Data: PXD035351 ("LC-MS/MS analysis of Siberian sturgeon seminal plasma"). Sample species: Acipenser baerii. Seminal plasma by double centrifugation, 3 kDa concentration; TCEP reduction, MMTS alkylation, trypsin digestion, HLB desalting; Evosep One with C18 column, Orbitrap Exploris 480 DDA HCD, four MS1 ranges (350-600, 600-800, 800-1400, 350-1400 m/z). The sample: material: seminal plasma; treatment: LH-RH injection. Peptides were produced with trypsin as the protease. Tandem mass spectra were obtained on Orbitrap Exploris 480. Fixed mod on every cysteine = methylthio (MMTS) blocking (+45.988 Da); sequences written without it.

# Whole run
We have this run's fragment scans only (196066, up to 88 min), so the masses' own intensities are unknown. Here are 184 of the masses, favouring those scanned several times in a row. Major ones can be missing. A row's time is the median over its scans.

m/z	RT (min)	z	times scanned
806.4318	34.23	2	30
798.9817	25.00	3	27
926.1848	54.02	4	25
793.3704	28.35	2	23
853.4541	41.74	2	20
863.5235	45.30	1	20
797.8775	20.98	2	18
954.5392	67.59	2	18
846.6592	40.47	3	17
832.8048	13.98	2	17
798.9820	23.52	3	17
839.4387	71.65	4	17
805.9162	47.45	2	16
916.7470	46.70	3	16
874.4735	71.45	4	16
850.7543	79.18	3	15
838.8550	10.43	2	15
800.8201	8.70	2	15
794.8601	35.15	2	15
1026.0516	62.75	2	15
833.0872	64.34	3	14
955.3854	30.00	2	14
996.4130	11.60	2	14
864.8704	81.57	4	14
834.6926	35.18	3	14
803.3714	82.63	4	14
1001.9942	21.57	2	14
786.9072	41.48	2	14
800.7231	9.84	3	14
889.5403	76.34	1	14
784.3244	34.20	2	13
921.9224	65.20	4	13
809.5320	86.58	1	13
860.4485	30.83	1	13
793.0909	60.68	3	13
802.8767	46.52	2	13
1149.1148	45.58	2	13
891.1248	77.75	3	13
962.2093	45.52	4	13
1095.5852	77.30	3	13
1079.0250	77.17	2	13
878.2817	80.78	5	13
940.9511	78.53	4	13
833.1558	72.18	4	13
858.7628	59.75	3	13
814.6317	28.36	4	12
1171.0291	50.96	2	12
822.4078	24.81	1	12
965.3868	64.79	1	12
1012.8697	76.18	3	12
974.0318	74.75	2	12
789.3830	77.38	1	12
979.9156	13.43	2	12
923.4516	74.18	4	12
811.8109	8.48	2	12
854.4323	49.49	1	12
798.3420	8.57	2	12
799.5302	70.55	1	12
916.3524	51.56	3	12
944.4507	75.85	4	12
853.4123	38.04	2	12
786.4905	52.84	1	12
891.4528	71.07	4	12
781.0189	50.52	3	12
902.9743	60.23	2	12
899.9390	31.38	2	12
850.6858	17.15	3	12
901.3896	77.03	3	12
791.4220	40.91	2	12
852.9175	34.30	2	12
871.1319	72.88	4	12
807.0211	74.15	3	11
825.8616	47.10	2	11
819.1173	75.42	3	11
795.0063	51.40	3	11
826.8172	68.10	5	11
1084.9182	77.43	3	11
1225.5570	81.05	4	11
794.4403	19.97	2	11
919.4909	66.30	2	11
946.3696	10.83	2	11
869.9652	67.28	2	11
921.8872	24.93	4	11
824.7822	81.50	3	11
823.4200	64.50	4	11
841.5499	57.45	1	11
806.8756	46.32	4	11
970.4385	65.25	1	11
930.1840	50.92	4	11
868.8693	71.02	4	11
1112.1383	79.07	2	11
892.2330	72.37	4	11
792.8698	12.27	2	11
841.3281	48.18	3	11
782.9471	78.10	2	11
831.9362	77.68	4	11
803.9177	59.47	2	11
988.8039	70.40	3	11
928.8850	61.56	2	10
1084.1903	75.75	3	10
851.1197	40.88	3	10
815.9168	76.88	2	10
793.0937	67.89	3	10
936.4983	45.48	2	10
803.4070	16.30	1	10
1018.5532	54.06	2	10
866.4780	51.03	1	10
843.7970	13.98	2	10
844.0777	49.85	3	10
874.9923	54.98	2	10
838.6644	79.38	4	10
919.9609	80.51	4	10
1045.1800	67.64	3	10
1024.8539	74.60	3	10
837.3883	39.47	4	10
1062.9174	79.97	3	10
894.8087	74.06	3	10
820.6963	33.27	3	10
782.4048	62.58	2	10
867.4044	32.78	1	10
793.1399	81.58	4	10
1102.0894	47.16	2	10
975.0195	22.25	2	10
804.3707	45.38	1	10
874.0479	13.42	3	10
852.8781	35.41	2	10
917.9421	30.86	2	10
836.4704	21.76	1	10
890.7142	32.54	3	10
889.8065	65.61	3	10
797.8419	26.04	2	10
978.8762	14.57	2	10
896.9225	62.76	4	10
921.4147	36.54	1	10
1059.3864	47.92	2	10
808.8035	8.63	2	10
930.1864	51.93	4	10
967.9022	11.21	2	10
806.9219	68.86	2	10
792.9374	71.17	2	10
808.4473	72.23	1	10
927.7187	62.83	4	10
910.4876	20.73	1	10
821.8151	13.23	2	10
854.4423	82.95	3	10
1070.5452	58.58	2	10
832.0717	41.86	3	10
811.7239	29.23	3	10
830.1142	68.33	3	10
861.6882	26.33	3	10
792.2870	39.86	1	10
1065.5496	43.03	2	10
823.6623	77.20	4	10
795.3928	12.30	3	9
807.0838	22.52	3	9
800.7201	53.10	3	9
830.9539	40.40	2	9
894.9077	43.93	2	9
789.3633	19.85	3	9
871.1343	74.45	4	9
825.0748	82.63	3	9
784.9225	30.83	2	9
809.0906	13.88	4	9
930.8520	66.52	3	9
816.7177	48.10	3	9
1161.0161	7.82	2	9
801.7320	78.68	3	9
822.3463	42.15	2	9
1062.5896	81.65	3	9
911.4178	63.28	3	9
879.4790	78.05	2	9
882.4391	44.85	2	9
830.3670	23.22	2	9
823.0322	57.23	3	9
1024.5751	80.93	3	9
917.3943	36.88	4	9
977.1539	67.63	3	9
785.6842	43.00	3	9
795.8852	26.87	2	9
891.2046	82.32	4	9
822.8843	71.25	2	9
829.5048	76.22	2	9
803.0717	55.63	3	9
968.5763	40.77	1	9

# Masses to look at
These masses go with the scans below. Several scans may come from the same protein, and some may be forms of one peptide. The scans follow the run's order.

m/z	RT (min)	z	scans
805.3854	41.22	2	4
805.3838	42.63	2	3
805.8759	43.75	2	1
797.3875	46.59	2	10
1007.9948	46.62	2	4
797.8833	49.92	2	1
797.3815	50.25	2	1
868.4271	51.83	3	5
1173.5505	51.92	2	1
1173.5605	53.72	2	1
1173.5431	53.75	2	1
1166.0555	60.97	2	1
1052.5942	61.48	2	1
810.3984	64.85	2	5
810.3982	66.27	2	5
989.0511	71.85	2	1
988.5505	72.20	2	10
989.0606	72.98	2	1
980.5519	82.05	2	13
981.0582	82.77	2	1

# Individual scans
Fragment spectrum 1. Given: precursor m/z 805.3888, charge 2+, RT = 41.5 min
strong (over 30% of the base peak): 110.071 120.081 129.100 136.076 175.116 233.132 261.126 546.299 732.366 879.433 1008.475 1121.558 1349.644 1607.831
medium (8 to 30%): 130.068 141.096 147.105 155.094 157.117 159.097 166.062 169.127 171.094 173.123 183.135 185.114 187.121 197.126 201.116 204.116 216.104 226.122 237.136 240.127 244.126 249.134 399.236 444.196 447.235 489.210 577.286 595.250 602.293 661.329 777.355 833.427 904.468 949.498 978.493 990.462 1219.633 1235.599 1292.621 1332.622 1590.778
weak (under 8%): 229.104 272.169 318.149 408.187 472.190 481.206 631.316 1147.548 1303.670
Assignments:
| m/z | ion |
|---|---|
| 175.116 | y1 +R |
| 447.235 | y4 +GSQ |
| 546.299 | y5 +V |
| 661.329 | y6 +D |
| 732.366 | y7 +A |
| 879.433 | y8 +F |
| 1008.475 | y9 +E |
| 1121.558 | y10 +I |
| 1235.599 | y11 +N |
| 1292.621 | y12 +G |
| 1349.644 | y13 +G |
| 261.126 | b2 +M[Oxidation]L |
| 318.149 | b3 +G |
| 489.210 | b5 +GN |
| 602.293 | b6 +I |
| 990.462 | y9-H2O |
| 1332.622 | y13-NH3 |
| 472.190 | b5-NH3 |
| 233.132 | a2 |
| 120.081 | Imm-F |
Proposed sequence: M[Oxidation]LGGNIEFADVGSQR
Confidence: almost certain, 99%

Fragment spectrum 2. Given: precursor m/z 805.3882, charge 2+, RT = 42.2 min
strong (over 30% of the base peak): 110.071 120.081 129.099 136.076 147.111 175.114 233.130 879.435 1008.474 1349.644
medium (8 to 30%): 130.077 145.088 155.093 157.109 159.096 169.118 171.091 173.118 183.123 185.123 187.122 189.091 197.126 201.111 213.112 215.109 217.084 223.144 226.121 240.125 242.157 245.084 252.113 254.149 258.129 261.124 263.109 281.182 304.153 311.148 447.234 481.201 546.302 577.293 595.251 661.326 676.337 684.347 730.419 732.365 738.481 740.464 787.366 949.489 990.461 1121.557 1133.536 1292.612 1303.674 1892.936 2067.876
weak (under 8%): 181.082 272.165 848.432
The same precursor as scan 1. Shared peaks include that scan's y5, y6, y7, y8, y9, y10, y12 and y13.
Assignments:
| m/z | ion |
|---|---|
| 447.234 | y4 |
| 546.302 | y5 +V |
| 661.326 | y6 +D |
| 732.365 | y7 +A |
| 879.435 | y8 +F |
| 1008.474 | y9 +E |
| 1121.557 | y10 +I |
| 1292.612 | y12 +GN |
| 1349.644 | y13 +G |
| 261.124 | b2 +M[Oxidation]L |
| 157.109 | y1-H2O |
| 990.461 | y9-H2O |
| 254.149 | b3-CH4SO |
| 233.130 | a2 |
| 120.081 | Imm-F |
Proposed sequence: M[Oxidation]LGGNIEFADVGSQR
Confidence: almost certain, 99%

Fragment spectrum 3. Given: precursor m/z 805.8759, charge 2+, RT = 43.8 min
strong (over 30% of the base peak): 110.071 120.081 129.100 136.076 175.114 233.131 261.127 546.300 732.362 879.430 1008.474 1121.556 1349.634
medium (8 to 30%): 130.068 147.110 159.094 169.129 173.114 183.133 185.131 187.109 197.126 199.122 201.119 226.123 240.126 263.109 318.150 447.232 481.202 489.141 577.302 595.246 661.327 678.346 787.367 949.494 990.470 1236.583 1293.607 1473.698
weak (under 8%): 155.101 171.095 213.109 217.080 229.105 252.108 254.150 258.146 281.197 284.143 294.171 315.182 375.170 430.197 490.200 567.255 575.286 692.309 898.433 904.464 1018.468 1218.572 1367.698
Relative to scan 1, the neutral mass is about 0.97 Da heavier. Shared peaks include that scan's b3, y4, y5, y6, y7, y8, y9 and y10. Moved by the same mass: scan 1's y11 to 1236.583, y12 to 1293.607.
Assignments:
| m/z | ion |
|---|---|
| 447.232 | y4 |
| 546.300 | y5 +V |
| 661.327 | y6 +D |
| 732.362 | y7 +A |
| 879.430 | y8 +F |
| 1008.474 | y9 +E |
| 1121.556 | y10 +I |
| 1236.583 | y11 +N[Deamidated] |
| 1293.607 | y12 +G |
| 261.127 | b2 +M[Oxidation]L |
| 318.150 | b3 +G |
| 375.170 | b4 +G |
| 490.200 | b5 +N[Deamidated] |
| 990.470 | y9-H2O |
| 1218.572 | y11-H2O |
| 254.150 | b3-CH4SO |
| 233.131 | a2 |
| 120.081 | Imm-F |
Proposed sequence: M[Oxidation]LGGN[Deamidated]IEFADVGSQR
Confidence: almost certain, 99%

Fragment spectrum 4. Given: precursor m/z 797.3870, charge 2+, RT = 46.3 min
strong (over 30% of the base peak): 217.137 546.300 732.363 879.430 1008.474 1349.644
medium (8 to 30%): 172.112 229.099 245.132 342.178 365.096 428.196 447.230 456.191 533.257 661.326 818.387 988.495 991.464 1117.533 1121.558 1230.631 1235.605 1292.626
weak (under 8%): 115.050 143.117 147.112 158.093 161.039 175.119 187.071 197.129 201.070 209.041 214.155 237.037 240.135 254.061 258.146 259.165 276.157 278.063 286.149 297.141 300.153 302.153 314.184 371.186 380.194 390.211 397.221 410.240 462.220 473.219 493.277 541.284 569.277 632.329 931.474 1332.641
Compared with scan 2, the neutral mass is about 16.00 Da lighter. Recurring here: that scan's y5, y6, y7, y8, y9, y10, y12 and y13.
Assignments:
| m/z | ion |
|---|---|
| 175.119 | y1 +R |
| 390.211 | y3 +SQ |
| 447.230 | y4 +G |
| 546.300 | y5 +V |
| 661.326 | y6 +D |
| 732.363 | y7 +A |
| 879.430 | y8 +F |
| 1008.474 | y9 +E |
| 1121.558 | y10 +I |
| 1235.605 | y11 +N |
| 1292.626 | y12 +G |
| 1349.644 | y13 +G |
| 245.132 | b2 +ML |
| 302.153 | b3 +G |
| 473.219 | b5 +GN |
| 158.093 | y1-NH3 |
| 286.149 | y2-NH3 |
| 456.191 | b5-NH3 |
| 569.277 | b6-NH3 |
| 217.137 | a2 |
| 115.050 | internal GG |
| 187.071 | internal AD |
| 342.178 | internal LGGN |
Proposed sequence: MLGGNIEFADVGSQR
Confidence: almost certain, 99%

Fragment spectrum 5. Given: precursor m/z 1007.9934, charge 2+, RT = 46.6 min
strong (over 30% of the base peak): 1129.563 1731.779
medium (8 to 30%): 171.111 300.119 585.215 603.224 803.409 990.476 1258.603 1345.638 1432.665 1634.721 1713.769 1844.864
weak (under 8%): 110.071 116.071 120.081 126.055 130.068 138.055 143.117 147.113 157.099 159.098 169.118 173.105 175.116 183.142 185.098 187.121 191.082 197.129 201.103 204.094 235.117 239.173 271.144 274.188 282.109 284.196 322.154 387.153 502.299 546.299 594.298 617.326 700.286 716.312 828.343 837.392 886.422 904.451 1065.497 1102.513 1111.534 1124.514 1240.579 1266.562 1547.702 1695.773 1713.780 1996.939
Assignments:
| m/z | ion |
|---|---|
| 175.116 | y1 +R |
| 274.188 | y2 +V |
| 502.299 | y4 +EV |
| 617.326 | y5 +D |
| 803.409 | y6 +W |
| 904.451 | y7 +T |
| 1129.563 | y9 +PQ |
| 1258.603 | y10 +E |
| 1345.638 | y11 +S |
| 1432.665 | y12 +S |
| 1547.702 | y13 +D |
| 1634.721 | y14 +S |
| 1731.779 | y15 +P |
| 1844.864 | y16 +I |
| 171.111 | b2 +VA |
| 284.196 | b3 +I |
| 886.422 | b9 |
| 1111.534 | b11 +PQ |
| 1240.579 | y10-H2O |
| 1713.769 | y15-H2O |
| 143.117 | a2 |
| 282.109 | internal PSD-H2O |
| 300.119 | internal PSD |
| 387.153 | internal PSDS |
| 603.224 | internal PSDSSE |
Proposed sequence: VAIPSDSSEPQTWDEVVR
Confidence: almost certain, 99%

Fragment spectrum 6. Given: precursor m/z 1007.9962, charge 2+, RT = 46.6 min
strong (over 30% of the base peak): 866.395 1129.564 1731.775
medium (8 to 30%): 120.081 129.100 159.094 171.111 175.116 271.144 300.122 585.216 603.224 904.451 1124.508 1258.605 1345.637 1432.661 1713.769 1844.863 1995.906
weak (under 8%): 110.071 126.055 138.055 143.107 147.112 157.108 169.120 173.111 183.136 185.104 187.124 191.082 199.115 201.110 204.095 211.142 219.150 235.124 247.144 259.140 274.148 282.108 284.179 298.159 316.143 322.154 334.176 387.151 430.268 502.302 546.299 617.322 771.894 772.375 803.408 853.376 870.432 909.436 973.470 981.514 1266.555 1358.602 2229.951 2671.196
The same precursor as scan 5 and at about the same time. The peaks in common include that scan's y6, y7, y9, y10, y11, y12, y15 and y16.
Assignments:
| m/z | ion |
|---|---|
| 175.116 | y1 +R |
| 502.302 | y4 +EVV |
| 617.322 | y5 +D |
| 803.408 | y6 +W |
| 904.451 | y7 +T |
| 1129.564 | y9 +PQ |
| 1258.605 | y10 +E |
| 1345.637 | y11 +S |
| 1432.661 | y12 +S |
| 1731.775 | y15 +PSD |
| 866.395 | y15^2 |
| 1844.863 | y16 +I |
| 171.111 | b2 +VA |
| 157.108 | y1-H2O |
| 1713.769 | y15-H2O |
| 211.142 | internal IP |
| 387.151 | internal PSDS |
| 603.224 | internal PSDSSE |
| 159.094 | Imm-W |
Proposed sequence: VAIPSDSSEPQTWDEVVR
Confidence: almost certain, 99%

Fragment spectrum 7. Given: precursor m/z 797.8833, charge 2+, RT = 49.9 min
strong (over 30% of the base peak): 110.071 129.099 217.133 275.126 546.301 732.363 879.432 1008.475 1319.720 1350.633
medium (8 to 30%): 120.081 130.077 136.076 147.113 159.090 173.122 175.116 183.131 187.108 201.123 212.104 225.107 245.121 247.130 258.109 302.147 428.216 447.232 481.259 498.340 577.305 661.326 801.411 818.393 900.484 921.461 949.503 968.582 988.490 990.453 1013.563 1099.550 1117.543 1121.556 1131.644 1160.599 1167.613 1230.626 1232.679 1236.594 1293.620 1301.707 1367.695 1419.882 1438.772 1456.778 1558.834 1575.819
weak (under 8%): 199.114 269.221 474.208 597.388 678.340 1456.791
Relative to scan 4, this peptide measures about 0.99 Da heavier. Shared peaks include that scan's y1, y4, y5, y6, y7, y8, y9 and y10. Moved by the same mass: that scan's b5 to 474.208, y11 to 1236.594, y12 to 1293.620, y13 to 1350.633.
Assignments:
| m/z | ion |
|---|---|
| 175.116 | y1 +R |
| 447.232 | y4 +GSQ |
| 546.301 | y5 +V |
| 661.326 | y6 +D |
| 732.363 | y7 +A |
| 879.432 | y8 +F |
| 1008.475 | y9 +E |
| 1121.556 | y10 +I |
| 1236.594 | y11 +N[Deamidated] |
| 1293.620 | y12 +G |
| 1350.633 | y13 +G |
| 302.147 | b3 +MLG |
| 474.208 | b5 +GN[Deamidated] |
| 990.453 | y9-H2O |
| 217.133 | a2 |
| 120.081 | Imm-F |
Proposed sequence: MLGGN[Deamidated]IEFADVGSQR
Confidence: almost certain, 99%

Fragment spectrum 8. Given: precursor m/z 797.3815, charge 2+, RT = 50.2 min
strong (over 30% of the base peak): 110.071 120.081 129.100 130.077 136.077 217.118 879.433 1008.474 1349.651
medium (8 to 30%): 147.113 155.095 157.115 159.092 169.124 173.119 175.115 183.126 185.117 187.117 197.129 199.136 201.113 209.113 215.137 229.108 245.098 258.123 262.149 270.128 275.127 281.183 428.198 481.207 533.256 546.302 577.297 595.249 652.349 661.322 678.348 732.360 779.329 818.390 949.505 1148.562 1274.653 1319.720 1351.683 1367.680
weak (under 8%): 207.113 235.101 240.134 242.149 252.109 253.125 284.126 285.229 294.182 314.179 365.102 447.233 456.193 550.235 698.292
The same precursor as scan 4, but 4 min later. Shared peaks include scan 4's y4, y5, y6, y7, y8, y9 and y13.
Assignments:
| m/z | ion |
|---|---|
| 447.233 | y4 |
| 546.302 | y5 +V |
| 661.322 | y6 +D |
| 732.360 | y7 +A |
| 879.433 | y8 +F |
| 1008.474 | y9 +E |
| 1349.651 | y13 |
| 456.193 | b5-NH3 |
| 120.081 | Imm-F |
Proposed sequence: MLGGNIEFADVGSQR
Confidence: highly likely, 90%

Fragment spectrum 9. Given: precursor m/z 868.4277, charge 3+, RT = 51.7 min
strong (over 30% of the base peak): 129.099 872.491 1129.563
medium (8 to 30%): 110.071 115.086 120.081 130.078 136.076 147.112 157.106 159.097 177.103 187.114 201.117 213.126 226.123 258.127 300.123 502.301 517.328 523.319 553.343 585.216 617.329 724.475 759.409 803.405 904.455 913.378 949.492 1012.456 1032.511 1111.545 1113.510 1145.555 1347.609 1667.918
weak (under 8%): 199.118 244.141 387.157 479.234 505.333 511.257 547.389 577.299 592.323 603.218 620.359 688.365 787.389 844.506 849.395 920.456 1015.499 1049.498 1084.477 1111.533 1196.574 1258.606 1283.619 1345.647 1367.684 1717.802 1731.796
Assignments:
| m/z | ion |
|---|---|
| 502.301 | y4 |
| 617.329 | y5 +D |
| 803.405 | y6 +W |
| 904.455 | y7 +T |
| 1032.511 | y8 +Q |
| 1129.563 | y9 +P |
| 1258.606 | y10 +E |
| 1731.796 | y15 |
| 688.365 | b5 |
| 759.409 | b6 +A |
| 872.491 | b7 +I |
| 1345.647 | b12 |
| 1015.499 | y8-NH3 |
| 1111.545 | y9-H2O |
| 577.299 | b10-H2O^2 |
Proposed sequence: LKEW[Dioxidation]VAIPSDSSEPQTWDEVVR
Confidence: less likely, 35%

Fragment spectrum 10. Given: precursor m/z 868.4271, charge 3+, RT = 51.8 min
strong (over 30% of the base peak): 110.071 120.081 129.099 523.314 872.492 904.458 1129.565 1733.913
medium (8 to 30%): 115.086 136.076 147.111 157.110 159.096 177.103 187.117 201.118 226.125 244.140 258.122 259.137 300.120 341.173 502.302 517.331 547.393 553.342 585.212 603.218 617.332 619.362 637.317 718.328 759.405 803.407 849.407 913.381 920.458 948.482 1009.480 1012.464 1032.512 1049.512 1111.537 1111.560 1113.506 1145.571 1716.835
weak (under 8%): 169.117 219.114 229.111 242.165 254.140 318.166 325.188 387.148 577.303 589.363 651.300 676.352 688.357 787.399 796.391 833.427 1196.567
Assignments:
| m/z | ion |
|---|---|
| 502.302 | y4 |
| 617.332 | y5 +D |
| 803.407 | y6 +W |
| 904.458 | y7 +T |
| 1032.512 | y8 +Q |
| 1129.565 | y9 +P |
| 759.405 | b6 |
| 872.492 | b7 +I |
| 157.110 | y1-H2O |
| 1111.560 | y9-H2O |
| 577.303 | b10-H2O^2 |
| 300.120 | internal PSD |
Proposed sequence: LKEW[Dioxidation]VAIPSDSSEPQTWDEVVR
Confidence: less likely, 35%

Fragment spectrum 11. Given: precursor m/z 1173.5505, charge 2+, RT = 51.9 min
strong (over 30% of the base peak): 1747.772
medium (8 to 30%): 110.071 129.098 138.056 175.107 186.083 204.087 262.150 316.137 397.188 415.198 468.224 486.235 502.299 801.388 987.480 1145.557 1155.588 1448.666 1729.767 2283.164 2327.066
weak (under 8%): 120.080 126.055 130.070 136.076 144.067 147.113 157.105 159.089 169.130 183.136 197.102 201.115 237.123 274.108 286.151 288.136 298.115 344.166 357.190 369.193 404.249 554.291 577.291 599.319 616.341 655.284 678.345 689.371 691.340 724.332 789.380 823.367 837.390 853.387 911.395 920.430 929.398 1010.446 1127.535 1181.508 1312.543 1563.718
Assignments:
| m/z | ion |
|---|---|
| 502.299 | y4 |
| 1145.557 | y9 |
| 1448.666 | y12 +SSE |
| 1747.772 | y15 +PSD |
| 415.198 | b3 +EWV |
| 486.235 | b4 +A |
| 599.319 | b5 +I |
| 1729.767 | b15 |
| 801.388 | y6-H2O |
| 298.115 | b2-H2O |
| 397.188 | b3-H2O |
| 468.224 | b4-H2O |
| 288.136 | a2 |
| 357.190 | internal WVA |
| 159.089 | Imm-W |
Proposed sequence: EWVAIPSDSSEPQTW[Oxidation]DEVVR
Confidence: less likely, 25%
Runners-up: EWVAIPSDSSEP[Oxidation]QTWDEVVR - less likely, 5%

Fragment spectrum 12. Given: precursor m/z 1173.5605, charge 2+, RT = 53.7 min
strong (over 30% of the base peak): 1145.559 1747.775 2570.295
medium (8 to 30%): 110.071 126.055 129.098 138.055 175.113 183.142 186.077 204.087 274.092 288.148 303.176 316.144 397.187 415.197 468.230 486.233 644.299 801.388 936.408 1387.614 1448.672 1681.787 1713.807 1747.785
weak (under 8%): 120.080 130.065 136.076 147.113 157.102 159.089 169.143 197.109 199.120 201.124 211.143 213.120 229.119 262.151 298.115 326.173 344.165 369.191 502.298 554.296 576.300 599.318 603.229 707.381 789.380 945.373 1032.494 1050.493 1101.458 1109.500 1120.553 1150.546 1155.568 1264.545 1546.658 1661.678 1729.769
Assignments:
| m/z | ion |
|---|---|
| 502.298 | y4 |
| 1145.559 | y9 |
| 1448.672 | y12 +SSE |
| 1747.775 | y15 +PSD |
| 415.197 | b3 +EWV |
| 486.233 | b4 +A |
| 599.318 | b5 +I |
| 1729.769 | b15 |
| 801.388 | y6-H2O |
| 1546.658 | y13-NH3 |
| 298.115 | b2-H2O |
| 397.187 | b3-H2O |
| 603.229 | internal PSDSSE |
| 159.089 | Imm-W |
Proposed sequence: EWVAIPSDSSEPQTW[Oxidation]DEVVR
Confidence: less likely, 25%
Runners-up: EWVAIPSDSSEP[Oxidation]QTWDEVVR - less likely, 10%

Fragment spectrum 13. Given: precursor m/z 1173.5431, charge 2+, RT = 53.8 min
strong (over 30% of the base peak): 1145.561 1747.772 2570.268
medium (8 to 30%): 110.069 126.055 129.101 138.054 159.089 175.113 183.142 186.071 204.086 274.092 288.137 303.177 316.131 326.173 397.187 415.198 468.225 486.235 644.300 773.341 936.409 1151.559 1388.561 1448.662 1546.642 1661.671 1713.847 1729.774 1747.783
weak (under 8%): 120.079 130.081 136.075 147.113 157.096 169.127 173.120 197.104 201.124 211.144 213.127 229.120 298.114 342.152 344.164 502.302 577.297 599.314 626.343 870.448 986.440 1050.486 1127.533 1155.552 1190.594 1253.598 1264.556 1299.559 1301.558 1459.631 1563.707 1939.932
Assignments:
| m/z | ion |
|---|---|
| 502.302 | y4 |
| 1145.561 | y9 |
| 1448.662 | y12 +SSE |
| 1563.707 | y13 +D |
| 1747.772 | y15 +PS |
| 316.131 | b2 +EW |
| 415.198 | b3 +V |
| 486.235 | b4 +A |
| 599.314 | b5 +I |
| 1729.774 | b15 |
| 1127.533 | y9-H2O |
| 1546.642 | y13-NH3 |
| 773.341 | y13-H2O^2 |
| 298.114 | b2-H2O |
| 397.187 | b3-H2O |
| 468.225 | b4-H2O |
| 288.137 | a2 |
| 201.124 | internal EV-CO |
| 211.144 | internal IP |
| 229.120 | internal EV |
| 159.089 | Imm-W |
Proposed sequence: EWVAIPSDSSEPQTW[Oxidation]DEVVR
Confidence: less likely, 30%
Runners-up: EWVAIPSDSSEP[Oxidation]QTWDEVVR - less likely, 5%

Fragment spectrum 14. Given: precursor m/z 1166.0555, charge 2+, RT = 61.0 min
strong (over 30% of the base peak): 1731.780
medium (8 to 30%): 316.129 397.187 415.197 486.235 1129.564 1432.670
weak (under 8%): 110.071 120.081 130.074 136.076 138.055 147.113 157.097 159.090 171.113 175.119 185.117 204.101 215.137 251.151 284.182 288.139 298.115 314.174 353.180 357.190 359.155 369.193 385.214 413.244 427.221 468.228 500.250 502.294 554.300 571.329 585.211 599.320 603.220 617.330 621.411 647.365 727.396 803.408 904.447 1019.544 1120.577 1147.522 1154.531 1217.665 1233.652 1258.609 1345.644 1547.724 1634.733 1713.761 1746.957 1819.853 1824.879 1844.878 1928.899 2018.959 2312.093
Assignments:
| m/z | ion |
|---|---|
| 175.119 | y1 +R |
| 502.294 | y4 +EVV |
| 617.330 | y5 +D |
| 803.408 | y6 +W |
| 904.447 | y7 +T |
| 1129.564 | y9 +PQ |
| 1258.609 | y10 +E |
| 1345.644 | y11 +S |
| 1432.670 | y12 +S |
| 1634.733 | y14 +SD |
| 1731.780 | y15 +P |
| 1844.878 | y16 +I |
| 316.129 | b2 +EW |
| 415.197 | b3 +V |
| 486.235 | b4 +A |
| 599.320 | b5 +I |
| 1713.761 | b15 |
| 298.115 | b2-H2O |
| 397.187 | b3-H2O |
| 468.228 | b4-H2O |
| 288.139 | a2 |
| 171.113 | internal VA |
| 357.190 | internal WVA |
| 159.090 | Imm-W |
Proposed sequence: EWVAIPSDSSEPQTWDEVVR picked at isotope +1
Confidence: almost certain, 99%

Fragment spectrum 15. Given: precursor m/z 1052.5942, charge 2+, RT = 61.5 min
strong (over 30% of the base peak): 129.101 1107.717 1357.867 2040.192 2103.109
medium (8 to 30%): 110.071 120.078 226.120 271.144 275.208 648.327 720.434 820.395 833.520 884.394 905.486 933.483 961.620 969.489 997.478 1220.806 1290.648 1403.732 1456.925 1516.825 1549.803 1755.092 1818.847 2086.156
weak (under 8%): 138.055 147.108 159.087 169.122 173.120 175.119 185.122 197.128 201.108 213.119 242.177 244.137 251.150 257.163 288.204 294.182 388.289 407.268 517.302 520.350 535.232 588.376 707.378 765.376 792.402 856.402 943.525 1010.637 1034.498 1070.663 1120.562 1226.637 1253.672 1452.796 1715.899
Assignments:
| m/z | ion |
|---|---|
| 275.208 | y2 +KK |
| 388.289 | y3 +L |
| 588.376 | y5 +AE |
| 1107.717 | y10 |
| 1220.806 | y11 +L |
| 1357.867 | y12 +H |
| 1456.925 | y13 +V |
| 1755.092 | y16 +GQL |
| 884.394 | b8 |
| 997.478 | b9 +L |
| 1290.648 | b12 +PPV |
| 1403.732 | b13 +I |
| 1516.825 | b14 +L |
| 129.101 | y1-H2O |
| 820.395 | b8-CH4SO |
| 933.483 | b9-CH4SO |
| 856.402 | a8 |
| 969.489 | a9 |
| 294.182 | internal PPV |
| 407.268 | internal LPPV |
| 520.350 | internal PPVIL |
| 110.071 | Imm-H |
Proposed sequence: M[Oxidation]SN[Deamidated]GQLVHLPPVILAELKK
Confidence: highly likely, 95%

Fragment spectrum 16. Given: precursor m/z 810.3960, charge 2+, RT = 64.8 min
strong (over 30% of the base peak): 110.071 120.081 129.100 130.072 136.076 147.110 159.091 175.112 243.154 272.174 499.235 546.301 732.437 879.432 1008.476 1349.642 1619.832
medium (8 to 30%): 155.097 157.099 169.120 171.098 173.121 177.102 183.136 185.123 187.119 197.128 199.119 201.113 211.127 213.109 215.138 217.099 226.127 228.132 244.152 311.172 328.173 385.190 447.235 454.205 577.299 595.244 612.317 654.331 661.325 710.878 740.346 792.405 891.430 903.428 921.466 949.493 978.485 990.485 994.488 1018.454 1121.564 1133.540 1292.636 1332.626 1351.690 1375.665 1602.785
Relative to scan 4, the neutral mass is about 26.02 Da heavier. Recurring here: scan 4's y4, y5, y6, y8, y9, y10, y12 and y13. Shifted by that mass: that scan's b3 to 328.173, b5 to 499.235.
Assignments:
| m/z | ion |
|---|---|
| 447.235 | y4 |
| 546.301 | y5 +V |
| 661.325 | y6 +D |
| 879.432 | y8 +FA |
| 1008.476 | y9 +E |
| 1121.564 | y10 +I |
| 1292.636 | y12 +GN |
| 1349.642 | y13 +G |
| 328.173 | b3 +[Delta:H(2)C(2)]-MLG |
| 385.190 | b4 +G |
| 499.235 | b5 +N |
| 612.317 | b6 +I |
| 1332.626 | y13-NH3 |
| 243.154 | a2 |
| 120.081 | Imm-F |
Proposed sequence: [Delta:H(2)C(2)]-MLGGNIEFADVGSQR
Confidence: highly likely, 90%

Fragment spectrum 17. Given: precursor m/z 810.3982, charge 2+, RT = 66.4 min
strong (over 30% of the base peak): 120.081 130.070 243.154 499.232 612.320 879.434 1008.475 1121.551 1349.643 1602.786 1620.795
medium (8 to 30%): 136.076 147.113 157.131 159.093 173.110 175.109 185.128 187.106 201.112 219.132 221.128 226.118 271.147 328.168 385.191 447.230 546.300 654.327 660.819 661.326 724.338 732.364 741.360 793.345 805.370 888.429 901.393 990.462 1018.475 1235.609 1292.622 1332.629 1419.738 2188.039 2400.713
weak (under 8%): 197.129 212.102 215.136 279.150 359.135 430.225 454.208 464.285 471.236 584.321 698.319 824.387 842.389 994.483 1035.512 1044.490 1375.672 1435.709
Same precursor as scan 16, but 2 min later. Recurring here: that scan's y4, y5, y6, y8, y9, y10, y12 and y13.
Assignments:
| m/z | ion |
|---|---|
| 447.230 | y4 |
| 546.300 | y5 +V |
| 661.326 | y6 +D |
| 732.364 | y7 +A |
| 879.434 | y8 +F |
| 1008.475 | y9 +E |
| 1121.551 | y10 +I |
| 1235.609 | y11 +N |
| 1292.622 | y12 +G |
| 1349.643 | y13 +G |
| 271.147 | b2 +[Delta:H(2)C(2)]-ML |
| 328.168 | b3 +G |
| 385.191 | b4 +G |
| 499.232 | b5 +N |
| 612.320 | b6 +I |
| 741.360 | b7 +E |
| 888.429 | b8 +F |
| 990.462 | y9-H2O |
| 1332.629 | y13-NH3 |
| 724.338 | b7-NH3 |
| 130.070 | a1 |
| 243.154 | a2 |
| 471.236 | a5 |
| 584.321 | a6 |
| 120.081 | Imm-F |
Proposed sequence: [Delta:H(2)C(2)]-MLGGNIEFADVGSQR
Confidence: highly likely, 85%

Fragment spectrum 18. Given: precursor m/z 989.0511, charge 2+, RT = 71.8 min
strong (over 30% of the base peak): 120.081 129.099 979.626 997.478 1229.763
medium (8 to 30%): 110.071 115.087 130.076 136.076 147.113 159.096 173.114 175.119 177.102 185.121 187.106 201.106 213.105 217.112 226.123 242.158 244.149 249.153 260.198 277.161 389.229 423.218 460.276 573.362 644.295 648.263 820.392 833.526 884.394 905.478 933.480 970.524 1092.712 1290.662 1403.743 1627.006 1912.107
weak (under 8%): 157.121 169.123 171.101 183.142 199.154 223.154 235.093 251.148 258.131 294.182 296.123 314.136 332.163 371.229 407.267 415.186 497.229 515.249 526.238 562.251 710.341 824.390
Assignments:
| m/z | ion |
|---|---|
| 147.113 | y1 +K |
| 260.198 | y2 +L |
| 460.276 | y4 +AE |
| 573.362 | y5 +L |
| 979.626 | y9 |
| 1092.712 | y10 +L |
| 1229.763 | y11 +H |
| 1627.006 | y15 |
| 648.263 | b6 |
| 884.394 | b8 +VH |
| 997.478 | b9 +L |
| 1290.662 | b12 +PPV |
| 1403.743 | b13 +I |
| 371.229 | y3-H2O |
| 820.392 | b8-CH4SO |
| 933.480 | b9-CH4SO |
| 223.154 | internal HL-CO |
| 251.148 | internal HL |
| 294.182 | internal PPV |
| 407.267 | internal LPPV |
| 110.071 | Imm-H |
Proposed sequence: M[Oxidation]SN[Deamidated]GQLVHLPPVILAELK picked at isotope +1
Confidence: highly likely, 90%

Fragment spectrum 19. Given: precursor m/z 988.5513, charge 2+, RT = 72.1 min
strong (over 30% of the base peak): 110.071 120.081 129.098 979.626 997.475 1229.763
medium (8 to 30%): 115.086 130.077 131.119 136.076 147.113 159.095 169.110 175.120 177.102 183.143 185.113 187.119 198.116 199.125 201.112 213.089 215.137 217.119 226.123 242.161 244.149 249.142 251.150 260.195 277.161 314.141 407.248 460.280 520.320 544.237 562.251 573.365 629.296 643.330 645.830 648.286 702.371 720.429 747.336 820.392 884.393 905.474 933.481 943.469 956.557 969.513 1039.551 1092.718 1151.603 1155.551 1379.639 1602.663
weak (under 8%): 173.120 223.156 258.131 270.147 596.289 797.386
Relative to scan 15, this peptide measures about 128.09 Da lighter. The peaks in common include scan 15's b8 and b9. Shifted by that mass: that scan's y3 to 260.195 (y2 here), y5 to 460.280 (y4 here), y10 to 979.626 (y9 here), y11 to 1092.718 (y10 here), y12 to 1229.763 (y11 here).
Assignments:
| m/z | ion |
|---|---|
| 147.113 | y1 +K |
| 260.195 | y2 +L |
| 460.280 | y4 +AE |
| 573.365 | y5 +L |
| 979.626 | y9 |
| 1092.718 | y10 +L |
| 1229.763 | y11 +H |
| 747.336 | b7 |
| 884.393 | b8 +H |
| 997.475 | b9 +L |
| 596.289 | b11^2 +PP |
| 645.830 | b12^2 +V |
| 702.371 | b13^2 +I |
| 820.392 | b8-CH4SO |
| 933.481 | b9-CH4SO |
| 110.071 | Imm-H |
Proposed sequence: M[Oxidation]SN[Deamidated]GQLVHLPPVILAELK
Confidence: more likely than not, 75%
Runners-up: M[Oxidation]SNGQ[Deamidated]LVHLPPVILAELK - less likely, 15%

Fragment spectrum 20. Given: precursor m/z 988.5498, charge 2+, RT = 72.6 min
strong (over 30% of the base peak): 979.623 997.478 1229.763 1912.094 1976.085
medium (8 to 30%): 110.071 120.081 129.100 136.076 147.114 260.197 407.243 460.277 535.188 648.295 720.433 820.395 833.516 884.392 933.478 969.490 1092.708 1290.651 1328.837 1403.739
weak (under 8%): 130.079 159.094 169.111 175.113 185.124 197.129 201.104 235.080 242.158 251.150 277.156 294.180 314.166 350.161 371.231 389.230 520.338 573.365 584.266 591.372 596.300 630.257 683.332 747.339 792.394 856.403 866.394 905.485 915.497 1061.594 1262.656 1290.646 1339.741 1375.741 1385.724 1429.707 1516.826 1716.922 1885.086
Compared with scan 15, the neutral mass is about 128.09 Da lighter. Recurring here: scan 15's b8, b9, b12, b13 and b14. Shifted by that mass: that scan's y2 to 147.114 (y1 here), y3 to 260.197 (y2 here), y5 to 460.277 (y4 here), y10 to 979.623 (y9 here), y11 to 1092.708 (y10 here).
Assignments:
| m/z | ion |
|---|---|
| 147.114 | y1 +K |
| 260.197 | y2 +L |
| 460.277 | y4 +AE |
| 573.365 | y5 +L |
| 979.623 | y9 |
| 1092.708 | y10 +L |
| 1229.763 | y11 +H |
| 1328.837 | y12 +V |
| 535.188 | b5 |
| 747.339 | b7 +LV |
| 884.392 | b8 +H |
| 997.478 | b9 +L |
| 596.300 | b11^2 +PP |
| 1290.651 | b12 +V |
| 1403.739 | b13 +I |
| 1516.826 | b14 +L |
| 1716.922 | b16 +AE |
| 915.497 | b17^2 +L |
| 371.231 | y3-H2O |
| 584.266 | b6-CH4SO |
| 630.257 | b6-H2O |
| 820.395 | b8-CH4SO |
| 866.394 | b8-H2O |
| 933.478 | b9-CH4SO |
| 1339.741 | b13-CH4SO |
| 1385.724 | b13-H2O |
| 856.403 | a8 |
| 969.490 | a9 |
| 1262.656 | a12 |
| 1375.741 | a13 |
| 1976.085 | p |
| 197.129 | internal PV |
| 251.150 | internal HL |
| 294.180 | internal PPV |
| 110.071 | Imm-H |
Proposed sequence: M[Oxidation]SN[Deamidated]GQLVHLPPVILAELK
Confidence: more likely than not, 75%
Runners-up: M[Oxidation]SNGQ[Deamidated]LVHLPPVILAELK - less likely, 20%

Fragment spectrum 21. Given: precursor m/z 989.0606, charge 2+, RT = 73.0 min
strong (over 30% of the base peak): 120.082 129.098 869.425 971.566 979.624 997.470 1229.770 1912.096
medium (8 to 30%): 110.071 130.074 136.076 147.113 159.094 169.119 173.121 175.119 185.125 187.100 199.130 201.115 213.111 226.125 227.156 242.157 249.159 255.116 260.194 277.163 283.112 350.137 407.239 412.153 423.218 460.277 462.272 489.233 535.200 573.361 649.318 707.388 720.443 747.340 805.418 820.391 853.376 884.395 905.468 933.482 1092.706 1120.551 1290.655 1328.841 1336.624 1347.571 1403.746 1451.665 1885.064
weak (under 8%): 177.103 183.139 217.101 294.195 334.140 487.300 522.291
Assignments:
| m/z | ion |
|---|---|
| 147.113 | y1 +K |
| 260.194 | y2 +L |
| 460.277 | y4 +AE |
| 573.361 | y5 +L |
| 979.624 | y9 |
| 1092.706 | y10 +L |
| 1229.770 | y11 +H |
| 1328.841 | y12 +V |
| 747.340 | b7 |
| 884.395 | b8 +H |
| 997.470 | b9 +L |
| 1290.655 | b12 +PPV |
| 1403.746 | b13 +I |
| 933.482 | b9-CH4SO |
| 110.071 | Imm-H |
Proposed sequence: M[Oxidation]SN[Deamidated]GQLVHLPPVILAELK picked at isotope +1
Confidence: more likely than not, 80%
Runners-up: M[Oxidation]SNGQ[Deamidated]LVHLPPVILAELK picked at isotope +1 - less likely, 5%

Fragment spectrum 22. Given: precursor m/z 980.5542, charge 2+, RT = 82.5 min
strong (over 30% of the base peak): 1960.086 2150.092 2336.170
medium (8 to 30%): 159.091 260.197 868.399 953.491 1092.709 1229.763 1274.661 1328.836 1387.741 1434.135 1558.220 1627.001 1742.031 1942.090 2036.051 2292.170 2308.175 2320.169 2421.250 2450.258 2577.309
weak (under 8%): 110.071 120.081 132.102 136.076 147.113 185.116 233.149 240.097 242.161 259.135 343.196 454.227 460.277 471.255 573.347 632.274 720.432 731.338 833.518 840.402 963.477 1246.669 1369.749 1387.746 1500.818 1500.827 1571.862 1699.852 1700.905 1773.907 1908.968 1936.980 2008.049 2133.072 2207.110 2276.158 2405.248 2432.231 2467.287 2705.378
Assignments:
| m/z | ion |
|---|---|
| 147.113 | y1 +K |
| 260.197 | y2 +L |
| 460.277 | y4 +AE |
| 1092.709 | y10 |
| 1229.763 | y11 +H |
| 1328.836 | y12 +V |
| 1627.001 | y15 +GQL |
| 1742.031 | y16 +N[Deamidated] |
| 632.274 | b6 |
| 731.338 | b7 +V |
| 868.399 | b8 +H |
| 1274.661 | b12 |
| 1387.741 | b13 +I |
| 1500.827 | b14 +L |
| 1571.862 | b15 +A |
| 1700.905 | b16 +E |
| 963.477 | b9-H2O |
| 840.402 | a8 |
| 1246.669 | a12 |
| 1960.086 | p |
| 110.071 | Imm-H |
Proposed sequence: MSN[Deamidated]GQLVHLPPVILAELK
Confidence: highly likely, 95%

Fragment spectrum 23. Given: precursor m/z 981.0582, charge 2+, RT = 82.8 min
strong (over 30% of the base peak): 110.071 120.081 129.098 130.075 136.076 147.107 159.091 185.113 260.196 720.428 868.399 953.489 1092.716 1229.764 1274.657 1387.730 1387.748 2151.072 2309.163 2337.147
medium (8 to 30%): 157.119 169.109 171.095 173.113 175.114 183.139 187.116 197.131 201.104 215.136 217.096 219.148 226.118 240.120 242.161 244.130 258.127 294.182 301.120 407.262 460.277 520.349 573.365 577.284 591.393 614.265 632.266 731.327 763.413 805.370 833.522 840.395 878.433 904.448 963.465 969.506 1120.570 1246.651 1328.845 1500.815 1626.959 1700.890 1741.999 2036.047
Assignments:
| m/z | ion |
|---|---|
| 260.196 | y2 +LK |
| 460.277 | y4 +AE |
| 573.365 | y5 +L |
| 1092.716 | y10 |
| 1229.764 | y11 +H |
| 1328.845 | y12 +V |
| 1741.999 | y16 |
| 632.266 | b6 |
| 731.327 | b7 +V |
| 868.399 | b8 +H |
| 1274.657 | b12 |
| 1387.748 | b13 +I |
| 1500.815 | b14 +L |
| 1700.890 | b16 +AE |
| 614.265 | b6-H2O |
| 963.465 | b9-H2O |
| 294.182 | internal PPV |
| 520.349 | internal PPVIL |
| 110.071 | Imm-H |
Proposed sequence: MSN[Deamidated]GQLVHLPPVILAELK picked at isotope +1
Confidence: more likely than not, 70%
Runners-up: MSNGQ[Deamidated]LVHLPPVILAELK picked at isotope +1 - less likely, 5%

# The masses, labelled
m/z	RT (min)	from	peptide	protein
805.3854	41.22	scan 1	M[Oxidation]LGGNIEFADVGSQR	Beta-Ala-His dipeptidase (A0A444UEL7)
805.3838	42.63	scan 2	M[Oxidation]LGGNIEFADVGSQR	Beta-Ala-His dipeptidase (A0A444UEL7)
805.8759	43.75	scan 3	M[Oxidation]LGGN[Deamidated]IEFADVGSQR	Beta-Ala-His dipeptidase (A0A444UEL7)
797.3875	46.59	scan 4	MLGGNIEFADVGSQR	Beta-Ala-His dipeptidase (A0A444UEL7)
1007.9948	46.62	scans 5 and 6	VAIPSDSSEPQTWDEVVR	Beta-Ala-His dipeptidase (A0A444UEL7)
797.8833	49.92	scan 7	MLGGN[Deamidated]IEFADVGSQR	Beta-Ala-His dipeptidase (A0A444UEL7)
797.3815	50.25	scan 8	MLGGNIEFADVGSQR	Beta-Ala-His dipeptidase (A0A444UEL7)
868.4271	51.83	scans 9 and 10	LKEW[Dioxidation]VAIPSDSSEPQTWDEVVR (only a guess)	Beta-Ala-His dipeptidase (A0A444UEL7), if the peptide is right
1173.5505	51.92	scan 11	EWVAIPSDSSEPQTW[Oxidation]DEVVR (only a guess)	Beta-Ala-His dipeptidase (A0A444UEL7), if the peptide is right
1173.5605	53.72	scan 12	EWVAIPSDSSEPQTW[Oxidation]DEVVR (only a guess)	Beta-Ala-His dipeptidase (A0A444UEL7), if the peptide is right
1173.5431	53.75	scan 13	EWVAIPSDSSEPQTW[Oxidation]DEVVR (only a guess)	Beta-Ala-His dipeptidase (A0A444UEL7), if the peptide is right
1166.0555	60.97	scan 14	EWVAIPSDSSEPQTWDEVVR picked at isotope +1	Beta-Ala-His dipeptidase (A0A444UEL7)
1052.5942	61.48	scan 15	M[Oxidation]SN[Deamidated]GQLVHLPPVILAELKK	Beta-Ala-His dipeptidase (A0A444UEL7)
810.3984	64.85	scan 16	[Delta:H(2)C(2)]-MLGGNIEFADVGSQR	Beta-Ala-His dipeptidase (A0A444UEL7)
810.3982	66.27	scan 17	[Delta:H(2)C(2)]-MLGGNIEFADVGSQR	Beta-Ala-His dipeptidase (A0A444UEL7)
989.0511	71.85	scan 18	M[Oxidation]SN[Deamidated]GQLVHLPPVILAELK picked at isotope +1	Beta-Ala-His dipeptidase (A0A444UEL7)
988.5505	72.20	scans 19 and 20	M[Oxidation]SN[Deamidated]GQLVHLPPVILAELK (site uncertain)	Beta-Ala-His dipeptidase (A0A444UEL7)
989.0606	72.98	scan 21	M[Oxidation]SN[Deamidated]GQLVHLPPVILAELK picked at isotope +1 (uncertain)	Beta-Ala-His dipeptidase (A0A444UEL7)
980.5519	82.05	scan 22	MSN[Deamidated]GQLVHLPPVILAELK	Beta-Ala-His dipeptidase (A0A444UEL7)
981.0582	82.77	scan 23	MSN[Deamidated]GQLVHLPPVILAELK picked at isotope +1 (uncertain)	Beta-Ala-His dipeptidase (A0A444UEL7), if the peptide is right

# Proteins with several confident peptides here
- Scans 1, 2, 3, 4, 5, 6, 7, 8, 14, 15, 16, 17, 18, 19, 20, 21 and 22: 5 peptides of Beta-Ala-His dipeptidase (EOD39_5333, A0A444UEL7, Acipenser ruthenus). These scans cover residues 32-51 and 62-95 of its 478 residues. Scans 9, 10, 11, 12, 13 and 23 may belong here too.